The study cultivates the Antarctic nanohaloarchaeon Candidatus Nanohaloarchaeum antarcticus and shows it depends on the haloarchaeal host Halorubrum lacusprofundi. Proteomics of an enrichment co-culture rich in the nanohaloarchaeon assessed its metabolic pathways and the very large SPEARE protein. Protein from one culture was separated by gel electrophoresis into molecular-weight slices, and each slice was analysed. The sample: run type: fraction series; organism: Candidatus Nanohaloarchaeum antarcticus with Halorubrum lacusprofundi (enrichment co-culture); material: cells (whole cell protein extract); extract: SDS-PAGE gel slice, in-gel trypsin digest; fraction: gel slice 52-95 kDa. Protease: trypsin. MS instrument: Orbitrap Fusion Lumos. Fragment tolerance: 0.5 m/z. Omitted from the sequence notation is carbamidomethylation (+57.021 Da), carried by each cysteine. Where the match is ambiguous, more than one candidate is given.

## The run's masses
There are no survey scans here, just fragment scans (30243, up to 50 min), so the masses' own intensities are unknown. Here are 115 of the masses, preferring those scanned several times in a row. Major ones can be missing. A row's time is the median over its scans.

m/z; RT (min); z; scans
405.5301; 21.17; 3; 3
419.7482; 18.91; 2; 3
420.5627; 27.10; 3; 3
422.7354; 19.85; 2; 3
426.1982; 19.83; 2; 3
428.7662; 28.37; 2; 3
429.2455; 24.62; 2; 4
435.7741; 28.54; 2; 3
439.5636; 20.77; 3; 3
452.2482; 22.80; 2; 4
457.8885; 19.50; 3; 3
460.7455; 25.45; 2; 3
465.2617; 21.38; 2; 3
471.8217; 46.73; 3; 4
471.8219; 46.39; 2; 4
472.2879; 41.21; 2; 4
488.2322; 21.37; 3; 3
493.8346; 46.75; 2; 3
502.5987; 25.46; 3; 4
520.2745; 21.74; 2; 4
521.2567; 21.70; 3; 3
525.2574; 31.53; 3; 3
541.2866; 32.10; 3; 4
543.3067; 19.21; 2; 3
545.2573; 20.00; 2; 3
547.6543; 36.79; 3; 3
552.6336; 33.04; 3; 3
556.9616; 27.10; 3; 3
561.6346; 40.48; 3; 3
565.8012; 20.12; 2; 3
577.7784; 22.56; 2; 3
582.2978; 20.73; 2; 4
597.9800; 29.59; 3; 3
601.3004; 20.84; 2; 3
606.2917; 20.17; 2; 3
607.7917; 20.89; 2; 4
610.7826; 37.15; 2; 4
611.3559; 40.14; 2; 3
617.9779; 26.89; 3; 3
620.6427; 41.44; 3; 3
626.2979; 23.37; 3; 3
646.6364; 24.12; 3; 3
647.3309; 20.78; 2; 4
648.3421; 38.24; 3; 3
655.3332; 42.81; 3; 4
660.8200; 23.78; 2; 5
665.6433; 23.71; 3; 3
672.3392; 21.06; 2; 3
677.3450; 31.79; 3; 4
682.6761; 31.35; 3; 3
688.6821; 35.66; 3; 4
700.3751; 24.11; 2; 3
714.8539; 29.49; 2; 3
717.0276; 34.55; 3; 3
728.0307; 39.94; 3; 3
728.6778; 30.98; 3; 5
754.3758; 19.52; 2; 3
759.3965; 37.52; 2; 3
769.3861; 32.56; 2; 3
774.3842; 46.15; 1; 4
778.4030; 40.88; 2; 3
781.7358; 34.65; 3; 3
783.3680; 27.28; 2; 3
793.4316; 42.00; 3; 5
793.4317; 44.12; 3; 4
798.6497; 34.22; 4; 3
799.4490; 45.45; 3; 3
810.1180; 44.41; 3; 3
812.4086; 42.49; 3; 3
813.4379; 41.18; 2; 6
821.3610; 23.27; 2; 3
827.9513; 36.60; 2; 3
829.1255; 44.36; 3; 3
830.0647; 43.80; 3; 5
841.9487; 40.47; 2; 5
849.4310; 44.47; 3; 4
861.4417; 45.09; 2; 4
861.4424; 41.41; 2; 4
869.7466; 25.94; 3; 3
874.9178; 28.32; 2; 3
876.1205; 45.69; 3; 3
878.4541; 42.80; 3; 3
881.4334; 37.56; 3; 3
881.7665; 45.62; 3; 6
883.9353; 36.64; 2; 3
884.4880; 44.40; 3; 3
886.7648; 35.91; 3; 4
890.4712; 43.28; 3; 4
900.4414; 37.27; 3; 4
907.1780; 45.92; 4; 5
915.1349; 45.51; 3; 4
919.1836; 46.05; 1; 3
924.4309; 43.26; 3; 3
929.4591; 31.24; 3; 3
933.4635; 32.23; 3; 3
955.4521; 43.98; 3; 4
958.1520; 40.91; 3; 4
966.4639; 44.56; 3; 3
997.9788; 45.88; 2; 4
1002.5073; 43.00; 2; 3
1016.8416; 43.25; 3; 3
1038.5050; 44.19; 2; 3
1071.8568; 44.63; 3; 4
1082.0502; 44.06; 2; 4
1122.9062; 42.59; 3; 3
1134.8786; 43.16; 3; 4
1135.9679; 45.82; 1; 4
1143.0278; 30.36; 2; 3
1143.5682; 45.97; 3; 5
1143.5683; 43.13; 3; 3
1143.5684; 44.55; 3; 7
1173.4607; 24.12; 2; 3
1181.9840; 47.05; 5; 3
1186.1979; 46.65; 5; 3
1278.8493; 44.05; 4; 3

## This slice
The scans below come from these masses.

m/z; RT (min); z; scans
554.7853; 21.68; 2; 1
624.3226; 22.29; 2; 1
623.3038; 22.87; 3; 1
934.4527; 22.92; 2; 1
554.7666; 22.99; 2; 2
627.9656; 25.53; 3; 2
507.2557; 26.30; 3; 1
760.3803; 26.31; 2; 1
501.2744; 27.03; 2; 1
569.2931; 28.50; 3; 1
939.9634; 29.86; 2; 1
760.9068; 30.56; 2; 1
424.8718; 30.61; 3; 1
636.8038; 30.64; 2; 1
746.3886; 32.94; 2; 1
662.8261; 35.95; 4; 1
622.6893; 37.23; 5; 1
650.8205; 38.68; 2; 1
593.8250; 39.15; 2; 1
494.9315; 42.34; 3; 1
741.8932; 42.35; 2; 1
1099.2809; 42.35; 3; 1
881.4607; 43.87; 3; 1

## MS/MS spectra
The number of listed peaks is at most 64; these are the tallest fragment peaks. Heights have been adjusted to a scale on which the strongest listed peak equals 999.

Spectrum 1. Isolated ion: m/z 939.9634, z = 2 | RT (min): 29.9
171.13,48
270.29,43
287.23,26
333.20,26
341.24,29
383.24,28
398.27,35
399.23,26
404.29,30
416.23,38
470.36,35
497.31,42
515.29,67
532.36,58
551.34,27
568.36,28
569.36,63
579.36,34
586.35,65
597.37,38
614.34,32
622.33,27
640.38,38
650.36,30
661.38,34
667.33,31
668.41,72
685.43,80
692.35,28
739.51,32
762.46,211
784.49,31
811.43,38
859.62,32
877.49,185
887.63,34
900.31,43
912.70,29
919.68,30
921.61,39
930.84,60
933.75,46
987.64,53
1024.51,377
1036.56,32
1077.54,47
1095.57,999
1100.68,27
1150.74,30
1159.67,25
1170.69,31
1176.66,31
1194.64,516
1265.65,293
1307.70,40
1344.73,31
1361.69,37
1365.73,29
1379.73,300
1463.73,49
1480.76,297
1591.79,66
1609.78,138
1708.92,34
ID: VAVETNAVAFDTEQAGTR, probability 0.99
Fragment matches: 333.20 (y(3) +GTR) | 404.29 (y(4) +A) | 532.36 (y(5) +Q) | 661.38 (y(6) +E) | 762.46 (y(7) +T) | 877.49 (y(8) +D) | 1024.51 (y(9) +F) | 1095.57 (y(10) +A) | 1194.64 (y(11) +V) | 1265.65 (y(12) +A) | 1379.73 (y(13) +N) | 1480.76 (y(14) +T) | 1609.78 (y(15) +E) | 1708.92 (y(16) +V) | 171.13 (b(2) +VA) | 270.29 (b(3) +V) | 614.34 (b(6) +ETN) | 685.43 (b(7) +A) | 784.49 (b(8) +V) | 515.29 (y(5)-NH3) | 1077.54 (y(10)-H2O) | 1176.66 (y(11)-H2O) | 1361.69 (y(13)-H2O) | 1463.73 (y(14)-NH3) | 1591.79 (y(15)-H2O) | 597.37 (b(6)-NH3) | 667.33 (b(7)-H2O) | 668.41 (b(7)-NH3) | 1100.68 (b(11)-NH3) | 586.35 (a(6))

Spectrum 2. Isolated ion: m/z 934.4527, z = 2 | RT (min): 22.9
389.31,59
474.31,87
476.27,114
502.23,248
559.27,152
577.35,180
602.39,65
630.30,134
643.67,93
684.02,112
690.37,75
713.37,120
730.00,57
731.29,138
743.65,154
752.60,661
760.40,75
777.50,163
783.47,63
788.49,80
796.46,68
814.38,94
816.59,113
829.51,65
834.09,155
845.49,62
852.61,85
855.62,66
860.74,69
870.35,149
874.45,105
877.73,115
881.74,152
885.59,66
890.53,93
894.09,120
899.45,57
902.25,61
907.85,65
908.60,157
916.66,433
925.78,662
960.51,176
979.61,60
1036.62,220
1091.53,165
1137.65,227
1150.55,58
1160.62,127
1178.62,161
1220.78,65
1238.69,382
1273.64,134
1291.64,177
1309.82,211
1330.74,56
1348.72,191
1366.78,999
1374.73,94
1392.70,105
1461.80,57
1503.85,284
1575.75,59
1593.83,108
ID: NSYHGATTGAMSITSNKK, probability 0.99
Fragment matches: 389.31 (y(3) +NKK) | 476.27 (y(4) +S) | 577.35 (y(5) +T) | 690.37 (y(6) +I) | 777.50 (y(7) +S) | 908.60 (y(8) +M) | 979.61 (y(9) +A) | 1036.62 (y(10) +G) | 1137.65 (y(11) +T) | 1238.69 (y(12) +T) | 1309.82 (y(13) +A) | 1366.78 (y(14) +G) | 684.02 (y(14)^2) | 1503.85 (y(15) +H) | 752.60 (y(15)^2) | 834.09 (y(16)^2 +Y) | 877.73 (y(17)^2 +S) | 502.23 (b(4)) | 559.27 (b(5) +G) | 630.30 (b(6) +A) | 731.29 (b(7) +T) | 960.51 (b(10) +TGA) | 1091.53 (b(11) +M) | 1178.62 (b(12) +S) | 1291.64 (b(13) +I) | 1392.70 (b(14) +T) | 1593.83 (b(16) +SN) | 760.40 (y(7)-NH3) | 890.53 (y(8)-H2O) | 1220.78 (y(12)-H2O) | 1348.72 (y(14)-H2O) | 713.37 (b(7)-H2O) | 814.38 (b(8)-H2O) | 1160.62 (b(12)-H2O) | 1273.64 (b(13)-H2O) | 1374.73 (b(14)-H2O) | 1461.80 (b(15)-H2O) | 1575.75 (b(16)-H2O) | 474.31 (a(4)) | 602.39 (a(6)) | 1150.55 (a(12)) | 925.78 (precursor-H2O^2)

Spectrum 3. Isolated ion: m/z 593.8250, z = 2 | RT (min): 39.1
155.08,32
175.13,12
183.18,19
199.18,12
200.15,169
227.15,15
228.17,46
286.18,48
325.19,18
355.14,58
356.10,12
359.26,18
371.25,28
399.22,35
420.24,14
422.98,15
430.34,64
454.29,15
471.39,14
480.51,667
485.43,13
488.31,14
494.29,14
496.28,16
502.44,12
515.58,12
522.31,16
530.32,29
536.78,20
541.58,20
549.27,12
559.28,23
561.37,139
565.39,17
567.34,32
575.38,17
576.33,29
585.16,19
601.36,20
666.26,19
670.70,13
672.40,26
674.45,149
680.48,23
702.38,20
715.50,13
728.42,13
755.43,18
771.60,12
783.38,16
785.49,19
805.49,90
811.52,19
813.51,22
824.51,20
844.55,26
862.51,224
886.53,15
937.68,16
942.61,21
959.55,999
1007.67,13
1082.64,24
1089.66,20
ID: NLPGMLMAAIR, probability 0.99
Fragment matches: 430.34 (y(4)) | 561.37 (y(5) +M) | 674.45 (y(6) +L) | 805.49 (y(7) +M) | 862.51 (y(8) +G) | 959.55 (y(9) +P) | 480.51 (y(9)^2) | 228.17 (b(2) +NL) | 844.55 (y(8)-H2O) | 942.61 (y(9)-NH3) | 200.15 (a(2))

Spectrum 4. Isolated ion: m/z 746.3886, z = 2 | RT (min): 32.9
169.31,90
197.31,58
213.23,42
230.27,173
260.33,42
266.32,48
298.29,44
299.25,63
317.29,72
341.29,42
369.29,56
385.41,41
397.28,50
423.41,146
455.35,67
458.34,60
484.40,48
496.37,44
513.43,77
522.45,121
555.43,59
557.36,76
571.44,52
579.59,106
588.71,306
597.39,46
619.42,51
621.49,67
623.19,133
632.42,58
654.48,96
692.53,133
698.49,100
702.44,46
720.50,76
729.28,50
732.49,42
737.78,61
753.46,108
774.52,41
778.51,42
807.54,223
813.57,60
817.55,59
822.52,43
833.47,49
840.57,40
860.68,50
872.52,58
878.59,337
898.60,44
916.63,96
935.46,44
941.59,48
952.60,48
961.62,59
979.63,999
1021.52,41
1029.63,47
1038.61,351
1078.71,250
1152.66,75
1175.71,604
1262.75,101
ID: DNSPVTADAVVYIK, probability 0.99
Fragment matches: 260.33 (y(2) +IK) | 423.41 (y(3) +Y) | 522.45 (y(4) +V) | 621.49 (y(5) +V) | 692.53 (y(6) +A) | 807.54 (y(7) +D) | 878.59 (y(8) +A) | 979.63 (y(9) +T) | 1078.71 (y(10) +V) | 1175.71 (y(11) +P) | 588.71 (y(11)^2) | 1262.75 (y(12) +S) | 230.27 (b(2) +DN) | 317.29 (b(3) +S) | 513.43 (b(5) +PV) | 961.62 (y(9)-H2O) | 579.59 (y(11)-H2O^2) | 623.19 (y(12)-H2O^2) | 213.23 (b(2)-NH3) | 299.25 (b(3)-H2O) | 397.28 (b(4)-NH3) | 496.37 (b(5)-NH3) | 597.39 (b(6)-NH3) | 952.60 (b(10)-H2O)

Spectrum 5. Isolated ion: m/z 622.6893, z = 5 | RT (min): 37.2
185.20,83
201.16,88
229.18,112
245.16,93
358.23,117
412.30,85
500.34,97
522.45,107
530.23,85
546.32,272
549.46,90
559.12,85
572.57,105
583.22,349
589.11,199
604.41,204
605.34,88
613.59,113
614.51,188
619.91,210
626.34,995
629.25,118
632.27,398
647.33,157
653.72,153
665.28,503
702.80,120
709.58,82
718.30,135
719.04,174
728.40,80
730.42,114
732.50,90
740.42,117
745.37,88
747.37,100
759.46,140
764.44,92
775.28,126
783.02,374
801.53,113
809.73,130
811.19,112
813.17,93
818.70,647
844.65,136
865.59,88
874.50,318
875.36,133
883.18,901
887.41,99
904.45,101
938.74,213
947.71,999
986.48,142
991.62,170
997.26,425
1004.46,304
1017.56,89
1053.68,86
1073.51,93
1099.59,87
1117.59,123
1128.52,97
ID: VDDTSELDELVEEAEEVRSEASQHHQK, probability 0.99
Fragment matches: 412.30 (y(3) +HQK) | 549.46 (y(4) +H) | 764.44 (y(6) +SQ) | 604.41 (y(10)^2) | 783.02 (y(13)^2 +EEV) | 522.45 (y(13)^3) | 818.70 (y(14)^2 +A) | 883.18 (y(15)^2 +E) | 589.11 (y(15)^3) | 947.71 (y(16)^2 +E) | 632.27 (y(16)^3) | 997.26 (y(17)^2 +V) | 665.28 (y(17)^3) | 1053.68 (y(18)^2 +L) | 647.33 (b(6)) | 1117.59 (b(10)) | 1073.51 (b(19)^2) | 747.37 (y(6)-NH3) | 629.25 (b(6)-H2O) | 986.48 (b(9)-H2O) | 1004.46 (b(9) or y(26)^3)

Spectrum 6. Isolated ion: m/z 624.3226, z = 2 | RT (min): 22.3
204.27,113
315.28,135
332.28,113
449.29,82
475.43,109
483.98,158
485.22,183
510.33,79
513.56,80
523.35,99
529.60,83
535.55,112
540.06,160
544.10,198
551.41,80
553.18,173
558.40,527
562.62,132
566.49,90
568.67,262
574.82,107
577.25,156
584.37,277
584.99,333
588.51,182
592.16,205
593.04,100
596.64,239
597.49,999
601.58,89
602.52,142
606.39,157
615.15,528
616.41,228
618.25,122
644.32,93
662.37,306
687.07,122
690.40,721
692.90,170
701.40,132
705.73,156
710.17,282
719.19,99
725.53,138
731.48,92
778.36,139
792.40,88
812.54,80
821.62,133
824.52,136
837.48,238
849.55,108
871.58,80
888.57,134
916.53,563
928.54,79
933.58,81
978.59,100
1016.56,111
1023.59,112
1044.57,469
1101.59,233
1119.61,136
ID: no confident match

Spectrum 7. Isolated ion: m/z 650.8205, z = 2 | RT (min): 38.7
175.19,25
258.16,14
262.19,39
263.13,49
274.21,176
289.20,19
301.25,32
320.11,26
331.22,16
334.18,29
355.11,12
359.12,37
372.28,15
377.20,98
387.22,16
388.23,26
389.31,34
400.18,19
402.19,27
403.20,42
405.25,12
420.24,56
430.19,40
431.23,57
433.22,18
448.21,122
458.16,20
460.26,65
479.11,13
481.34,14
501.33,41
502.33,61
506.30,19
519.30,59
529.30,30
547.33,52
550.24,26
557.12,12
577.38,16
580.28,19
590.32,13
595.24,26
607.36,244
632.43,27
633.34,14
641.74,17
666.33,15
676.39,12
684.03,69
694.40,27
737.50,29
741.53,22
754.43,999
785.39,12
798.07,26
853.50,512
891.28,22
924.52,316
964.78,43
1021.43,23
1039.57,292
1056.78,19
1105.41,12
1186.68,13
ID: GGFDAVFFADVR, probability 0.99
Fragment matches: 175.19 (y(1) +R) | 274.21 (y(2) +V) | 389.31 (y(3) +D) | 460.26 (y(4) +A) | 607.36 (y(5) +F) | 754.43 (y(6) +F) | 853.50 (y(7) +V) | 924.52 (y(8) +A) | 1039.57 (y(9) +D) | 262.19 (b(3) +GGF) | 377.20 (b(4) +D) | 448.21 (b(5) +A) | 547.33 (b(6) +V) | 694.40 (b(7) +F) | 737.50 (y(6)-NH3) | 359.12 (b(4)-H2O) | 430.19 (b(5)-H2O) | 431.23 (b(5)-NH3) | 529.30 (b(6)-H2O) | 676.39 (b(7)-H2O) | 420.24 (a(5)) | 519.30 (a(6))

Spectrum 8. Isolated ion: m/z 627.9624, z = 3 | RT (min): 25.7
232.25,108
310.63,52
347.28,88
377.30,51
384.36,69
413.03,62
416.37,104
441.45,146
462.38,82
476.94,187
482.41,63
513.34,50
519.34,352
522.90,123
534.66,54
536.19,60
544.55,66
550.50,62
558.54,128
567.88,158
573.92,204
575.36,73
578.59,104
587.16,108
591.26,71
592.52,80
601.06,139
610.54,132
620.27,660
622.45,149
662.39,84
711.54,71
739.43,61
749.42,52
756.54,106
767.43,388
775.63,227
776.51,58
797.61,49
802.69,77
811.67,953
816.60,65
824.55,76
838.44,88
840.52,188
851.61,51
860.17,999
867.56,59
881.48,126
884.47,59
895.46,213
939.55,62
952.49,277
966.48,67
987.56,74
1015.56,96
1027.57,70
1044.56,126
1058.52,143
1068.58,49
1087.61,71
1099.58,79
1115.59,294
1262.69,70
ID: YPAERPTTAGAFTGDDGR, probability 0.99
Fragment matches: 232.25 (y(2) +GR) | 347.28 (y(3) +D) | 462.38 (y(4) +D) | 519.34 (y(5) +G) | 620.27 (y(6) +T) | 310.63 (y(6)^2) | 767.43 (y(7) +F) | 384.36 (y(7)^2) | 838.44 (y(8) +A) | 895.46 (y(9) +G) | 966.48 (y(10) +A) | 811.67 (y(16)^2) | 860.17 (y(17)^2 +P) | 573.92 (y(17)^3) | 987.56 (b(9)) | 1044.56 (b(10) +G) | 522.90 (b(10)^2) | 1115.59 (b(11) +A) | 558.54 (b(11)^2) | 1262.69 (b(12) +F) | 749.42 (y(7)-H2O) | 1027.57 (b(10)-NH3)

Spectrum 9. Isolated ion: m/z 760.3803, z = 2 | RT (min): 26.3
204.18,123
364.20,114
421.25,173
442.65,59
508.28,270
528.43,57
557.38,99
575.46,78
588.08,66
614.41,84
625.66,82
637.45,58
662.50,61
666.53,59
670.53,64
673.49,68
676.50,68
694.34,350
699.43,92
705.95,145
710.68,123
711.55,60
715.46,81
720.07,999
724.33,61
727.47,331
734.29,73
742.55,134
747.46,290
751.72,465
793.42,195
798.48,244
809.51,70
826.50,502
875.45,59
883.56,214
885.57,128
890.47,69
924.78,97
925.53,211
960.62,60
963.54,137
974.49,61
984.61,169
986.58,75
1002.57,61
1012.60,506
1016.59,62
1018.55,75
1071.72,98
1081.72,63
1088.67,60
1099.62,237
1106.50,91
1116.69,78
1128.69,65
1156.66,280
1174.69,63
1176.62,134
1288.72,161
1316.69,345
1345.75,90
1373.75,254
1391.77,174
ID: RGETLGLVGESGCGK, probability 0.99
Fragment matches: 204.18 (y(2) +GK) | 364.20 (y(3) +C) | 421.25 (y(4) +G) | 508.28 (y(5) +S) | 637.45 (y(6) +E) | 694.34 (y(7) +G) | 793.42 (y(8) +V) | 963.54 (y(10) +GL) | 557.38 (b(5)) | 614.41 (b(6) +G) | 727.47 (b(7) +L) | 826.50 (b(8) +V) | 883.56 (b(9) +G) | 1012.60 (b(10) +E) | 1099.62 (b(11) +S) | 1156.66 (b(12) +G) | 1316.69 (b(13) +C) | 1373.75 (b(14) +G) | 673.49 (y(14)-H2O^2) | 809.51 (b(8)-NH3) | 1081.72 (b(11)-H2O) | 699.43 (a(7)) | 984.61 (a(10)) | 1128.69 (a(12)) | 1288.72 (y(13)-H2O or a(13)) | 1345.75 (a(14) or y(14)-H2O) | 751.72 (precursor-H2O^2)

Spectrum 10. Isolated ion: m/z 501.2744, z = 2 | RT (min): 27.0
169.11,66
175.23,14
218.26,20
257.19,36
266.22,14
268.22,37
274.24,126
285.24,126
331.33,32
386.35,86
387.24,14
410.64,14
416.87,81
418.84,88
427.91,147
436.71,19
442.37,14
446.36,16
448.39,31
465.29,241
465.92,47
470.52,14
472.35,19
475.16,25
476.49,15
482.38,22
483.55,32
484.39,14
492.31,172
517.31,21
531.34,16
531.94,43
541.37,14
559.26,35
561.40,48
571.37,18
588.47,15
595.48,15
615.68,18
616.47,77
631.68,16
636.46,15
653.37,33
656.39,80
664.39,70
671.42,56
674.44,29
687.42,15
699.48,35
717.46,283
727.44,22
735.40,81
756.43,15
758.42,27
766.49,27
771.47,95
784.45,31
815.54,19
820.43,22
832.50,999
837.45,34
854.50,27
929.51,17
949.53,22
ID: FHTGLDIAK, probability 0.99
Fragment matches: 218.26 (y(2) +AK) | 331.33 (y(3) +I) | 616.47 (y(6) +GLD) | 717.46 (y(7) +T) | 854.50 (y(8) +H) | 427.91 (y(8)^2) | 285.24 (b(2) +FH) | 386.35 (b(3) +T) | 671.42 (b(6) +GLD) | 784.45 (b(7) +I) | 699.48 (y(7)-H2O) | 418.84 (y(8)-H2O^2) | 268.22 (b(2)-NH3) | 653.37 (b(6)-H2O) | 766.49 (b(7)-H2O) | 257.19 (a(2)) | 492.31 (precursor-H2O^2) | 387.24 (b(3) 13C)

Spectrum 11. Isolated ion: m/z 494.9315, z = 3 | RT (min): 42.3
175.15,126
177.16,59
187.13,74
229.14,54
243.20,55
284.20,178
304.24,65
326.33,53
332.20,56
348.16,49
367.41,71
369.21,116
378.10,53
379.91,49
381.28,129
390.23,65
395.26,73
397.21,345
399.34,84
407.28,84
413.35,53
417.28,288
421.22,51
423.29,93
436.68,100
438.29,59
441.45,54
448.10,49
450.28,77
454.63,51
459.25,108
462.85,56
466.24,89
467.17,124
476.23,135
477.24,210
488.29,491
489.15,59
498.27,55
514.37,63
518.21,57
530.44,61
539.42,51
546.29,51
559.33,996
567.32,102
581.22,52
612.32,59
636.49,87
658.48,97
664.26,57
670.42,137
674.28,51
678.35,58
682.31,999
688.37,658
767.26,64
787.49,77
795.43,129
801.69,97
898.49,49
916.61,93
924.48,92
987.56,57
ID: PADIVADLEAAIER, probability 0.99
Fragment matches: 175.15 (y(1) +R) | 304.24 (y(2) +E) | 417.28 (y(3) +I) | 488.29 (y(4) +A) | 559.33 (y(5) +A) | 688.37 (y(6) +E) | 916.61 (y(8) +DL) | 987.56 (y(9) +A) | 284.20 (b(3) +PAD) | 397.21 (b(4) +I) | 567.32 (b(6) +VA) | 682.31 (b(7) +D) | 795.43 (b(8) +L) | 924.48 (b(9) +E) | 462.85 (b(9)^2) | 498.27 (b(10)^2 +A) | 399.34 (y(3)-H2O) | 670.42 (y(6)-H2O) | 898.49 (y(8)-H2O) | 369.21 (a(4)) | 489.15 (y(4) 13C)

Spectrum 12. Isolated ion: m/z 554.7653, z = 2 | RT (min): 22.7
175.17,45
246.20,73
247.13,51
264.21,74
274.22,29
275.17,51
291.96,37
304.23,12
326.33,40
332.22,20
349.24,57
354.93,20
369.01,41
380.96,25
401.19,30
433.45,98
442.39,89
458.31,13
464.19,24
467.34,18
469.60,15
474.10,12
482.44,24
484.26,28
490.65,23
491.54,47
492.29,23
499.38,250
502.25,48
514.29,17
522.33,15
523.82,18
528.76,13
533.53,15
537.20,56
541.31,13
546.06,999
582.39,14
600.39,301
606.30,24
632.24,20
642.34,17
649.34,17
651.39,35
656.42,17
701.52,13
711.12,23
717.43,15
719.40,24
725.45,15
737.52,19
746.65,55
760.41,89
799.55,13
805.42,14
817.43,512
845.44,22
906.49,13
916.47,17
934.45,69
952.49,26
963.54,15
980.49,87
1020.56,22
ID: QYGCTGPVAR, probability 0.98
Fragment matches: 175.17 (y(1) +R) | 246.20 (y(2) +A) | 442.39 (y(4) +PV) | 499.38 (y(5) +G) | 600.39 (y(6) +T) | 760.41 (y(7) +C) | 380.96 (y(7)^2) | 817.43 (y(8) +G) | 980.49 (y(9) +Y) | 349.24 (b(3) +QYG) | 934.45 (b(9)) | 274.22 (b(2)-H2O) | 275.17 (b(2)-NH3) | 492.29 (b(4)-NH3) | 845.44 (b(8)-H2O) | 264.21 (a(2)) | 546.06 (precursor-H2O^2)

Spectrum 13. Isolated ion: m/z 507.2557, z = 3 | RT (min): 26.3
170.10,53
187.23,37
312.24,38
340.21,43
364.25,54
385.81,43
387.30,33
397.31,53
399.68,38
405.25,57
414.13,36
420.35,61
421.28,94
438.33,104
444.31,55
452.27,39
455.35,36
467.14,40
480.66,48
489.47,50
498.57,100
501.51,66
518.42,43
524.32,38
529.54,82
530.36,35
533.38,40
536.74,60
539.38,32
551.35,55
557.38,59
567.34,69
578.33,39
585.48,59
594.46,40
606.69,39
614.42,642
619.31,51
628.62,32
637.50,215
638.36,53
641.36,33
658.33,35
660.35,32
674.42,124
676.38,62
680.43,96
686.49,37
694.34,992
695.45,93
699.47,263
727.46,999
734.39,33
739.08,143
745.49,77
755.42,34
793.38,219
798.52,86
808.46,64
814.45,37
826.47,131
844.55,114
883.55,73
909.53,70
Same neutral mass as scan 9, in a different charge state and at about the same time. The peaks in common include that scan's b(6), b(7), b(8), b(9), y(4), y(6), y(7) and y(8).
ID: RGETLGLVGESGCGK, probability 0.99
Fragment matches: 421.28 (y(4)) | 637.50 (y(6) +ES) | 694.34 (y(7) +G) | 793.38 (y(8) +V) | 397.31 (y(8)^2) | 444.31 (b(4)) | 557.38 (b(5) +L) | 614.42 (b(6) +G) | 727.46 (b(7) +L) | 826.47 (b(8) +V) | 883.55 (b(9) +G) | 619.31 (y(6)-H2O) | 699.47 (a(7)) | 798.52 (a(8)) | 638.36 (y(6) 13C) | 695.45 (y(7) 13C)

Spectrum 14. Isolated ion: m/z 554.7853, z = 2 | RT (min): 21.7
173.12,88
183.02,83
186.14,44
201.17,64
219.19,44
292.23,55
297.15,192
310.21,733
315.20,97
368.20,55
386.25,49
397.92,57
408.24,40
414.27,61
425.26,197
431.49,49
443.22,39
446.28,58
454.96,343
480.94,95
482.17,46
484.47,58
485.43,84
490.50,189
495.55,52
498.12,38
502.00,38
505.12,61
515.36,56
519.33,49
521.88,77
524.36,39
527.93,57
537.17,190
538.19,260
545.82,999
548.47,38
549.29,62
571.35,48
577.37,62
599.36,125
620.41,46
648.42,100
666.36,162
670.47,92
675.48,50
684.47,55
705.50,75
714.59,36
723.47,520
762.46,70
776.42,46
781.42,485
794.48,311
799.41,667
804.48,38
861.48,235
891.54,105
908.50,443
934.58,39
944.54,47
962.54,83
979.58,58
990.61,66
ID: EANAGKLDYK, probability 0.99
Fragment matches: 310.21 (y(2) +YK) | 425.26 (y(3) +D) | 538.19 (y(4) +L) | 723.47 (y(6) +GK) | 794.48 (y(7) +A) | 908.50 (y(8) +N) | 454.96 (y(8)^2) | 979.58 (y(9) +A) | 490.50 (y(9)^2) | 201.17 (b(2) +EA) | 315.20 (b(3) +N) | 386.25 (b(4) +A) | 443.22 (b(5) +G) | 571.35 (b(6) +K) | 684.47 (b(7) +L) | 799.41 (b(8) +D) | 292.23 (y(2)-H2O) | 408.24 (y(3)-NH3) | 648.42 (y(5)-H2O) | 705.50 (y(6)-H2O) | 776.42 (y(7)-H2O) | 891.54 (y(8)-NH3) | 183.02 (b(2)-H2O) | 297.15 (b(3)-H2O) | 368.20 (b(4)-H2O) | 781.42 (b(8)-H2O) | 944.54 (b(9)-H2O) | 173.12 (a(2)) | 666.36 (y(5) or b(7)-H2O) | 962.54 (b(9) or y(9)-NH3) | 545.82 (precursor-H2O^2)

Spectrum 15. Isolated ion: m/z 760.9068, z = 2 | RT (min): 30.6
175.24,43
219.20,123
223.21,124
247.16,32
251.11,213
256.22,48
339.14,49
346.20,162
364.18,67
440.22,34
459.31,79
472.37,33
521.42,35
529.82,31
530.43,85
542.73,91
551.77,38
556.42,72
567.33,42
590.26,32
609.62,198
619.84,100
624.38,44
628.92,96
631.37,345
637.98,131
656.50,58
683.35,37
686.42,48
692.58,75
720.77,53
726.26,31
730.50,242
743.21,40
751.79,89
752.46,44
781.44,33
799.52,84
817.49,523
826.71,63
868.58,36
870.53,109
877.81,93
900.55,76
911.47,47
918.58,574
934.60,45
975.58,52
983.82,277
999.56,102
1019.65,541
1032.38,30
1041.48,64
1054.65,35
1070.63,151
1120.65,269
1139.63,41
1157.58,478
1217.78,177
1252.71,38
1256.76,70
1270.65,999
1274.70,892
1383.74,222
ID: FVGPTTTSVTALGNR, probability 0.99
Fragment matches: 175.24 (y(1) +R) | 346.20 (y(3) +GN) | 459.31 (y(4) +L) | 530.43 (y(5) +A) | 631.37 (y(6) +T) | 730.50 (y(7) +V) | 817.49 (y(8) +S) | 918.58 (y(9) +T) | 1019.65 (y(10) +T) | 1120.65 (y(11) +T) | 1217.78 (y(12) +P) | 609.62 (y(12)^2) | 1274.70 (y(13) +G) | 637.98 (y(13)^2) | 247.16 (b(2) +FV) | 799.52 (y(8)-H2O) | 900.55 (y(9)-H2O) | 1256.76 (y(13)-H2O) | 628.92 (y(13)-H2O^2) | 686.42 (b(7)-H2O) | 1157.58 (b(12)-H2O) | 219.20 (a(2)) | 751.79 (precursor-H2O^2)

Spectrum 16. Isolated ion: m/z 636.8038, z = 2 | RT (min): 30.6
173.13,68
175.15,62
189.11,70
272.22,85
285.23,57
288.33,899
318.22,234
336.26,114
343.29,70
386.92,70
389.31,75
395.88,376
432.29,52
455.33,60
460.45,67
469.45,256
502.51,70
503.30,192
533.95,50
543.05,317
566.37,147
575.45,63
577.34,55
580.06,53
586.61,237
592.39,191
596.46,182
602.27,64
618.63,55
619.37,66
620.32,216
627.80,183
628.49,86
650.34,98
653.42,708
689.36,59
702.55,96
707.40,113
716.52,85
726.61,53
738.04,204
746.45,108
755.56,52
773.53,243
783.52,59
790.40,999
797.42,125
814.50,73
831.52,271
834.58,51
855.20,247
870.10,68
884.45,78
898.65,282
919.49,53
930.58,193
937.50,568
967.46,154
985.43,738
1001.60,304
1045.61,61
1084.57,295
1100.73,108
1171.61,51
ID: TSFFHSYDLR, probability 0.99
Fragment matches: 175.15 (y(1) +R) | 288.33 (y(2) +L) | 566.37 (y(4) +YD) | 653.42 (y(5) +S) | 790.40 (y(6) +H) | 395.88 (y(6)^2) | 937.50 (y(7) +F) | 469.45 (y(7)^2) | 1084.57 (y(8) +F) | 543.05 (y(8)^2) | 1171.61 (y(9) +S) | 586.61 (y(9)^2) | 189.11 (b(2) +TS) | 336.26 (b(3) +F) | 620.32 (b(5) +FH) | 707.40 (b(6) +S) | 985.43 (b(8) +YD) | 919.49 (y(7)-H2O) | 577.34 (y(9)-H2O^2) | 318.22 (b(3)-H2O) | 602.27 (b(5)-H2O) | 689.36 (b(6)-H2O) | 967.46 (b(8)-H2O) | 455.33 (a(4)) | 627.80 (precursor-H2O^2)

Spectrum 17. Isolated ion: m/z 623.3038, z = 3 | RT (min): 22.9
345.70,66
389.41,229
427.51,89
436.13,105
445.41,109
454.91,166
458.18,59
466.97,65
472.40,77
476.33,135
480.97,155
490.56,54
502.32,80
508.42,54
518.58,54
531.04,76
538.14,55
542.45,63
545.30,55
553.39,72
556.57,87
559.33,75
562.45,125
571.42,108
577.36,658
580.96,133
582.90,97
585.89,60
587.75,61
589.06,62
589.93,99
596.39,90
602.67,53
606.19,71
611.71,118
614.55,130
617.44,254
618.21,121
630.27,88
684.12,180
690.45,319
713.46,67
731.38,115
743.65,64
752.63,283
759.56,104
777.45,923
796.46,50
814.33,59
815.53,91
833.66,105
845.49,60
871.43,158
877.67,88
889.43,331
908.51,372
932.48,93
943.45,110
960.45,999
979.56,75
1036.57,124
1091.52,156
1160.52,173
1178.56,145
Same neutral mass as scan 2, at another charge and at about the same time. The peaks in common include that scan's y(6), y(7), y(8), y(9), y(10), y(14)^2, y(15)^2 and y(17)^2.
ID: NSYHGATTGAMSITSNKK, probability 0.99
Fragment matches: 476.33 (y(4)) | 577.36 (y(5) +T) | 690.45 (y(6) +I) | 345.70 (y(6)^2) | 777.45 (y(7) +S) | 908.51 (y(8) +M) | 454.91 (y(8)^2) | 979.56 (y(9) +A) | 490.56 (y(9)^2) | 1036.57 (y(10) +G) | 684.12 (y(14)^2) | 752.63 (y(15)^2 +H) | 556.57 (y(16)^3 +Y) | 877.67 (y(17)^2 +S) | 502.32 (b(4)) | 630.27 (b(6) +GA) | 731.38 (b(7) +T) | 889.43 (b(9) +TG) | 445.41 (b(9)^2) | 960.45 (b(10) +A) | 480.97 (b(10)^2) | 1091.52 (b(11) +M) | 1178.56 (b(12) +S) | 589.93 (b(12)^2) | 759.56 (y(7)-H2O) | 814.33 (b(8)-H2O) | 871.43 (b(9)-H2O) | 943.45 (b(10)-NH3) | 1160.52 (b(12)-H2O) | 580.96 (b(12)-H2O^2) | 389.41 (y(3) or y(7)^2) | 617.44 (precursor-H2O^3)

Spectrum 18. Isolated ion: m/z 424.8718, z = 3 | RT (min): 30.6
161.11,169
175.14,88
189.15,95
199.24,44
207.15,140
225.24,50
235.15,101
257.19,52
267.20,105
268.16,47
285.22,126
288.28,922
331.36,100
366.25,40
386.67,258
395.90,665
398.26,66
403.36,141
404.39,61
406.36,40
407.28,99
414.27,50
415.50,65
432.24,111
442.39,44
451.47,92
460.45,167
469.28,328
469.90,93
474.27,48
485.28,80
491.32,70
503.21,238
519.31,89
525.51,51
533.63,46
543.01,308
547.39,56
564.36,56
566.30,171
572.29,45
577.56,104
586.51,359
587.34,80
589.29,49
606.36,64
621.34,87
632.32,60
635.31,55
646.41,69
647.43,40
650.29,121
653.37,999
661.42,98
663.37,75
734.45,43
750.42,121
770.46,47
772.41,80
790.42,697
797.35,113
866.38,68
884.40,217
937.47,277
The same neutral mass as scan 16, at another charge and at about the same time. The peaks in common include scan 16's y(4), y(5), y(6), y(6)^2, y(7), y(7)^2, y(8)^2 and y(9)^2.
ID: TSFFHSYDLR, probability 0.99
Fragment matches: 175.14 (y(1) +R) | 288.28 (y(2) +L) | 403.36 (y(3) +D) | 566.30 (y(4) +Y) | 653.37 (y(5) +S) | 790.42 (y(6) +H) | 395.90 (y(6)^2) | 937.47 (y(7) +F) | 469.28 (y(7)^2) | 543.01 (y(8)^2 +F) | 586.51 (y(9)^2 +S) | 189.15 (b(2) +TS) | 635.31 (y(5)-H2O) | 772.41 (y(6)-H2O) | 460.45 (y(7)-H2O^2) | 161.11 (a(2))

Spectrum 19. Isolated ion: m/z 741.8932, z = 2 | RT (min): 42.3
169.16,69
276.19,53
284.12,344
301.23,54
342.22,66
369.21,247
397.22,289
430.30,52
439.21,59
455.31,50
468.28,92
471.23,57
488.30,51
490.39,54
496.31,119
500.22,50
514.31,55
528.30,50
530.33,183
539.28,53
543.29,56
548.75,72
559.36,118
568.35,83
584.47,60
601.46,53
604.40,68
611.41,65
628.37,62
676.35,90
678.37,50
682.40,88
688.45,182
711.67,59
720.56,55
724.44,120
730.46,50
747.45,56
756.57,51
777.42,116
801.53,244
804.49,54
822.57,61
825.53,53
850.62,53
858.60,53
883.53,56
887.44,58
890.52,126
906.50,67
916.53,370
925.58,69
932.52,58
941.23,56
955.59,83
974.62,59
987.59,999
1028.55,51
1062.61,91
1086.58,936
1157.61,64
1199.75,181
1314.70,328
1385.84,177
The same neutral mass as scan 11, at another charge and at about the same time. Shared peaks include scan 11's b(3), b(4), b(7), y(4), y(5), y(6), y(8) and y(9).
ID: PADIVADLEAAIER, probability 0.99
Fragment matches: 488.30 (y(4)) | 559.36 (y(5) +A) | 688.45 (y(6) +E) | 801.53 (y(7) +L) | 916.53 (y(8) +D) | 987.59 (y(9) +A) | 1086.58 (y(10) +V) | 1199.75 (y(11) +I) | 1314.70 (y(12) +D) | 1385.84 (y(13) +A) | 169.16 (b(2) +PA) | 284.12 (b(3) +D) | 397.22 (b(4) +I) | 496.31 (b(5) +V) | 682.40 (b(7) +AD) | 471.23 (y(4)-NH3) | 777.42 (b(8)-H2O) | 906.50 (b(9)-H2O) | 369.21 (a(4)) | 468.28 (a(5)) | 539.28 (a(6))

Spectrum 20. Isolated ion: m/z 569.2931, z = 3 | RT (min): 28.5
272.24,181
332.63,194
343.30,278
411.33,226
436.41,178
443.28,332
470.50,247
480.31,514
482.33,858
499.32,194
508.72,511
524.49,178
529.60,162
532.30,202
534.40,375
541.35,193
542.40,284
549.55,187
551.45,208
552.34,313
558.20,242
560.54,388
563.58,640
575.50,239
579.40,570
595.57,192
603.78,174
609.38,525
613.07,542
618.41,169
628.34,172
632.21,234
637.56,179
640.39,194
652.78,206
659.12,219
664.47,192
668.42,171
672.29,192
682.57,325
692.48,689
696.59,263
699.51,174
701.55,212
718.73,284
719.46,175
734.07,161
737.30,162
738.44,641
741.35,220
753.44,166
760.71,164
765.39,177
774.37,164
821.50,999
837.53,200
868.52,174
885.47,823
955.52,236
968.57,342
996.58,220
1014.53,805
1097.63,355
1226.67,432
ID: IRPN[Deamidated]PIEFEEHAPR, probability 0.95
Fragment matches: 272.24 (y(2) +PR) | 343.30 (y(3) +A) | 480.31 (y(4) +H) | 609.38 (y(5) +E) | 738.44 (y(6) +E) | 885.47 (y(7) +F) | 443.28 (y(7)^2) | 1014.53 (y(8) +E) | 613.07 (y(10)^2 +PI) | 482.33 (b(4)) | 579.40 (b(5) +P) | 692.48 (b(6) +I) | 821.50 (b(7) +E) | 411.33 (b(7)^2) | 968.57 (b(8) +F) | 1097.63 (b(9) +E) | 549.55 (b(9)^2) | 1226.67 (b(10) +E) | 682.57 (b(11)^2 +H) | 664.47 (a(6)) | 563.58 (precursor-H2O^3)

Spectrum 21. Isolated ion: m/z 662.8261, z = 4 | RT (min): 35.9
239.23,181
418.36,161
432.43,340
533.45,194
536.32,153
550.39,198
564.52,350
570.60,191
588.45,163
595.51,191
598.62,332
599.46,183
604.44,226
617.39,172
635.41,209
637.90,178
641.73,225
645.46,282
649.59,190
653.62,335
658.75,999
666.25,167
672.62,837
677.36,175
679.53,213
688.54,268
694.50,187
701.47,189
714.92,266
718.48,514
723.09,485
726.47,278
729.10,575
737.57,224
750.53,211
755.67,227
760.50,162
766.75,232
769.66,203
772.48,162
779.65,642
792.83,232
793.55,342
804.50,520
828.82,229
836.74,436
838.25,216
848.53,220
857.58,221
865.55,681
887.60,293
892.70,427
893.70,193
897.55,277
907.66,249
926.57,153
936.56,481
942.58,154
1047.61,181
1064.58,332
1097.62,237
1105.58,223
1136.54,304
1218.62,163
ID: THLDSDGHLYGFLQQAFNATEKR, probability 0.99
Fragment matches: 432.43 (y(3) +EKR) | 533.45 (y(4) +T) | 604.44 (y(5) +A) | 718.48 (y(6) +N) | 865.55 (y(7) +F) | 936.56 (y(8) +A) | 1064.58 (y(9) +Q) | 653.62 (y(11)^2 +LQ) | 755.67 (y(13)^2 +GF) | 836.74 (y(14)^2 +Y) | 766.75 (y(20)^3) | 804.50 (y(21)^3 +L) | 239.23 (b(2) +TH) | 726.47 (b(7)) | 570.60 (b(10)^2 +HLY) | 598.62 (b(11)^2 +G) | 672.62 (b(12)^2 +F) | 729.10 (b(13)^2 +L) | 792.83 (b(14)^2 +Q) | 892.70 (b(16)^2 +QA) | 701.47 (y(6)-NH3) | 1047.61 (y(9)-NH3) | 536.32 (b(5)-H2O) | 658.75 (precursor-H2O^4)

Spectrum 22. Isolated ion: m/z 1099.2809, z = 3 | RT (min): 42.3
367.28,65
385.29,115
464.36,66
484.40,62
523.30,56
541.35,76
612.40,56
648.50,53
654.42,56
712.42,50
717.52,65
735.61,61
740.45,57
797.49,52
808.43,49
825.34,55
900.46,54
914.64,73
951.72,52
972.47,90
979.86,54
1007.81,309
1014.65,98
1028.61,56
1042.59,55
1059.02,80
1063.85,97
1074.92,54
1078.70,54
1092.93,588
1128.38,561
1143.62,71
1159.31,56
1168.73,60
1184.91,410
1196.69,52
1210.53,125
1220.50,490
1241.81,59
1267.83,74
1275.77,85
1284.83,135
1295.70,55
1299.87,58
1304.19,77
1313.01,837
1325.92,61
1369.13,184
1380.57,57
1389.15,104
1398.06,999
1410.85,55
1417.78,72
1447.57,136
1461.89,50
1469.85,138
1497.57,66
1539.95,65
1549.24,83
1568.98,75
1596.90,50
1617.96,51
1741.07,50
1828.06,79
ID: TVTTVGLGQALAGLGESTAVAVREPSLGPVFGIK, probability 0.99
Fragment matches: 464.36 (y(4)) | 717.52 (y(7) +GPV) | 1014.65 (y(10) +PSL) | 1143.62 (y(11) +E) | 1299.87 (y(12) +R) | 1469.85 (y(14) +AV) | 1568.98 (y(15) +V) | 1741.07 (y(17) +TA) | 1828.06 (y(18) +S) | 1007.81 (y(20)^2 +GE) | 1063.85 (y(21)^2 +L) | 1092.93 (y(22)^2 +G) | 1128.38 (y(23)^2 +A) | 1184.91 (y(24)^2 +L) | 1220.50 (y(25)^2 +A) | 1313.01 (y(27)^2 +GQ) | 1369.13 (y(28)^2 +L) | 1398.06 (y(29)^2 +G) | 1447.57 (y(30)^2 +V) | 385.29 (b(4)-H2O) | 484.40 (b(5)-H2O) | 541.35 (b(6)-H2O) | 654.42 (b(7)-H2O) | 1389.15 (y(29)-H2O^2 or y(29)-NH3^2)

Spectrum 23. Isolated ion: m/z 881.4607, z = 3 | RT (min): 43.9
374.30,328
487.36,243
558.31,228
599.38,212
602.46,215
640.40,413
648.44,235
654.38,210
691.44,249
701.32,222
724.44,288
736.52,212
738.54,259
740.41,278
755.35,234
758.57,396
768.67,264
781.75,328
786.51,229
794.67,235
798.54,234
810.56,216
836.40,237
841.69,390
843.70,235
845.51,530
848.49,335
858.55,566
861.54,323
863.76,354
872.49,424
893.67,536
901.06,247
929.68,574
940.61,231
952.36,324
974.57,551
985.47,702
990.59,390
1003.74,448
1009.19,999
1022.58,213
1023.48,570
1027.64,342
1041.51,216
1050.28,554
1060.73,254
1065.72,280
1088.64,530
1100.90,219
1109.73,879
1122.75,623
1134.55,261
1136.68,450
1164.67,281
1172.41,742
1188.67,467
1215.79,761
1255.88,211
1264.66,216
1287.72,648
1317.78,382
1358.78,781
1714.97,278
ID: EGLPFELAAGEGIAAELESGVADLKR, probability 0.99
Fragment matches: 602.46 (y(5)) | 701.32 (y(6) +V) | 758.57 (y(7) +G) | 845.51 (y(8) +S) | 974.57 (y(9) +E) | 1287.72 (y(12) +AEL) | 1358.78 (y(13) +A) | 736.52 (y(14)^2 +I) | 1714.97 (y(17) +GEG) | 893.67 (y(18)^2 +A) | 1050.28 (y(21)^2 +ELA) | 1172.41 (y(23)^2 +PF) | 781.75 (y(23)^3) | 786.51 (b(7)) | 740.41 (y(7)-H2O) | 985.47 (b(10) or y(20)^2)

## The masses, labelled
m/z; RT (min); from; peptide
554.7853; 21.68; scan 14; EANAGKLDYK
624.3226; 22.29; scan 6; unknown
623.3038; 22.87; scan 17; NSYHGATTGAMSITSNKK
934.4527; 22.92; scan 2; NSYHGATTGAMSITSNKK
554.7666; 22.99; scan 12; QYGCTGPVAR
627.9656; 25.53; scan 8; YPAERPTTAGAFTGDDGR
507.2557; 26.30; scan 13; RGETLGLVGESGCGK
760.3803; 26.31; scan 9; RGETLGLVGESGCGK
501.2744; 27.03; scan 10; FHTGLDIAK
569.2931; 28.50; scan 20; IRPN[Deamidated]PIEFEEHAPR
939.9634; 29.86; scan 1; VAVETNAVAFDTEQAGTR
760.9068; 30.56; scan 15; FVGPTTTSVTALGNR
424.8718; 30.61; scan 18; TSFFHSYDLR
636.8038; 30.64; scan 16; TSFFHSYDLR
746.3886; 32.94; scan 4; DNSPVTADAVVYIK
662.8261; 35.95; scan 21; THLDSDGHLYGFLQQAFNATEKR
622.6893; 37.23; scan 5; VDDTSELDELVEEAEEVRSEASQHHQK
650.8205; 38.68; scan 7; GGFDAVFFADVR
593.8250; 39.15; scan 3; NLPGMLMAAIR
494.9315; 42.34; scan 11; PADIVADLEAAIER
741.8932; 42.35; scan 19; PADIVADLEAAIER
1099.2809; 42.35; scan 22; TVTTVGLGQALAGLGESTAVAVREPSLGPVFGIK
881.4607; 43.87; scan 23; EGLPFELAAGEGIAAELESGVADLKR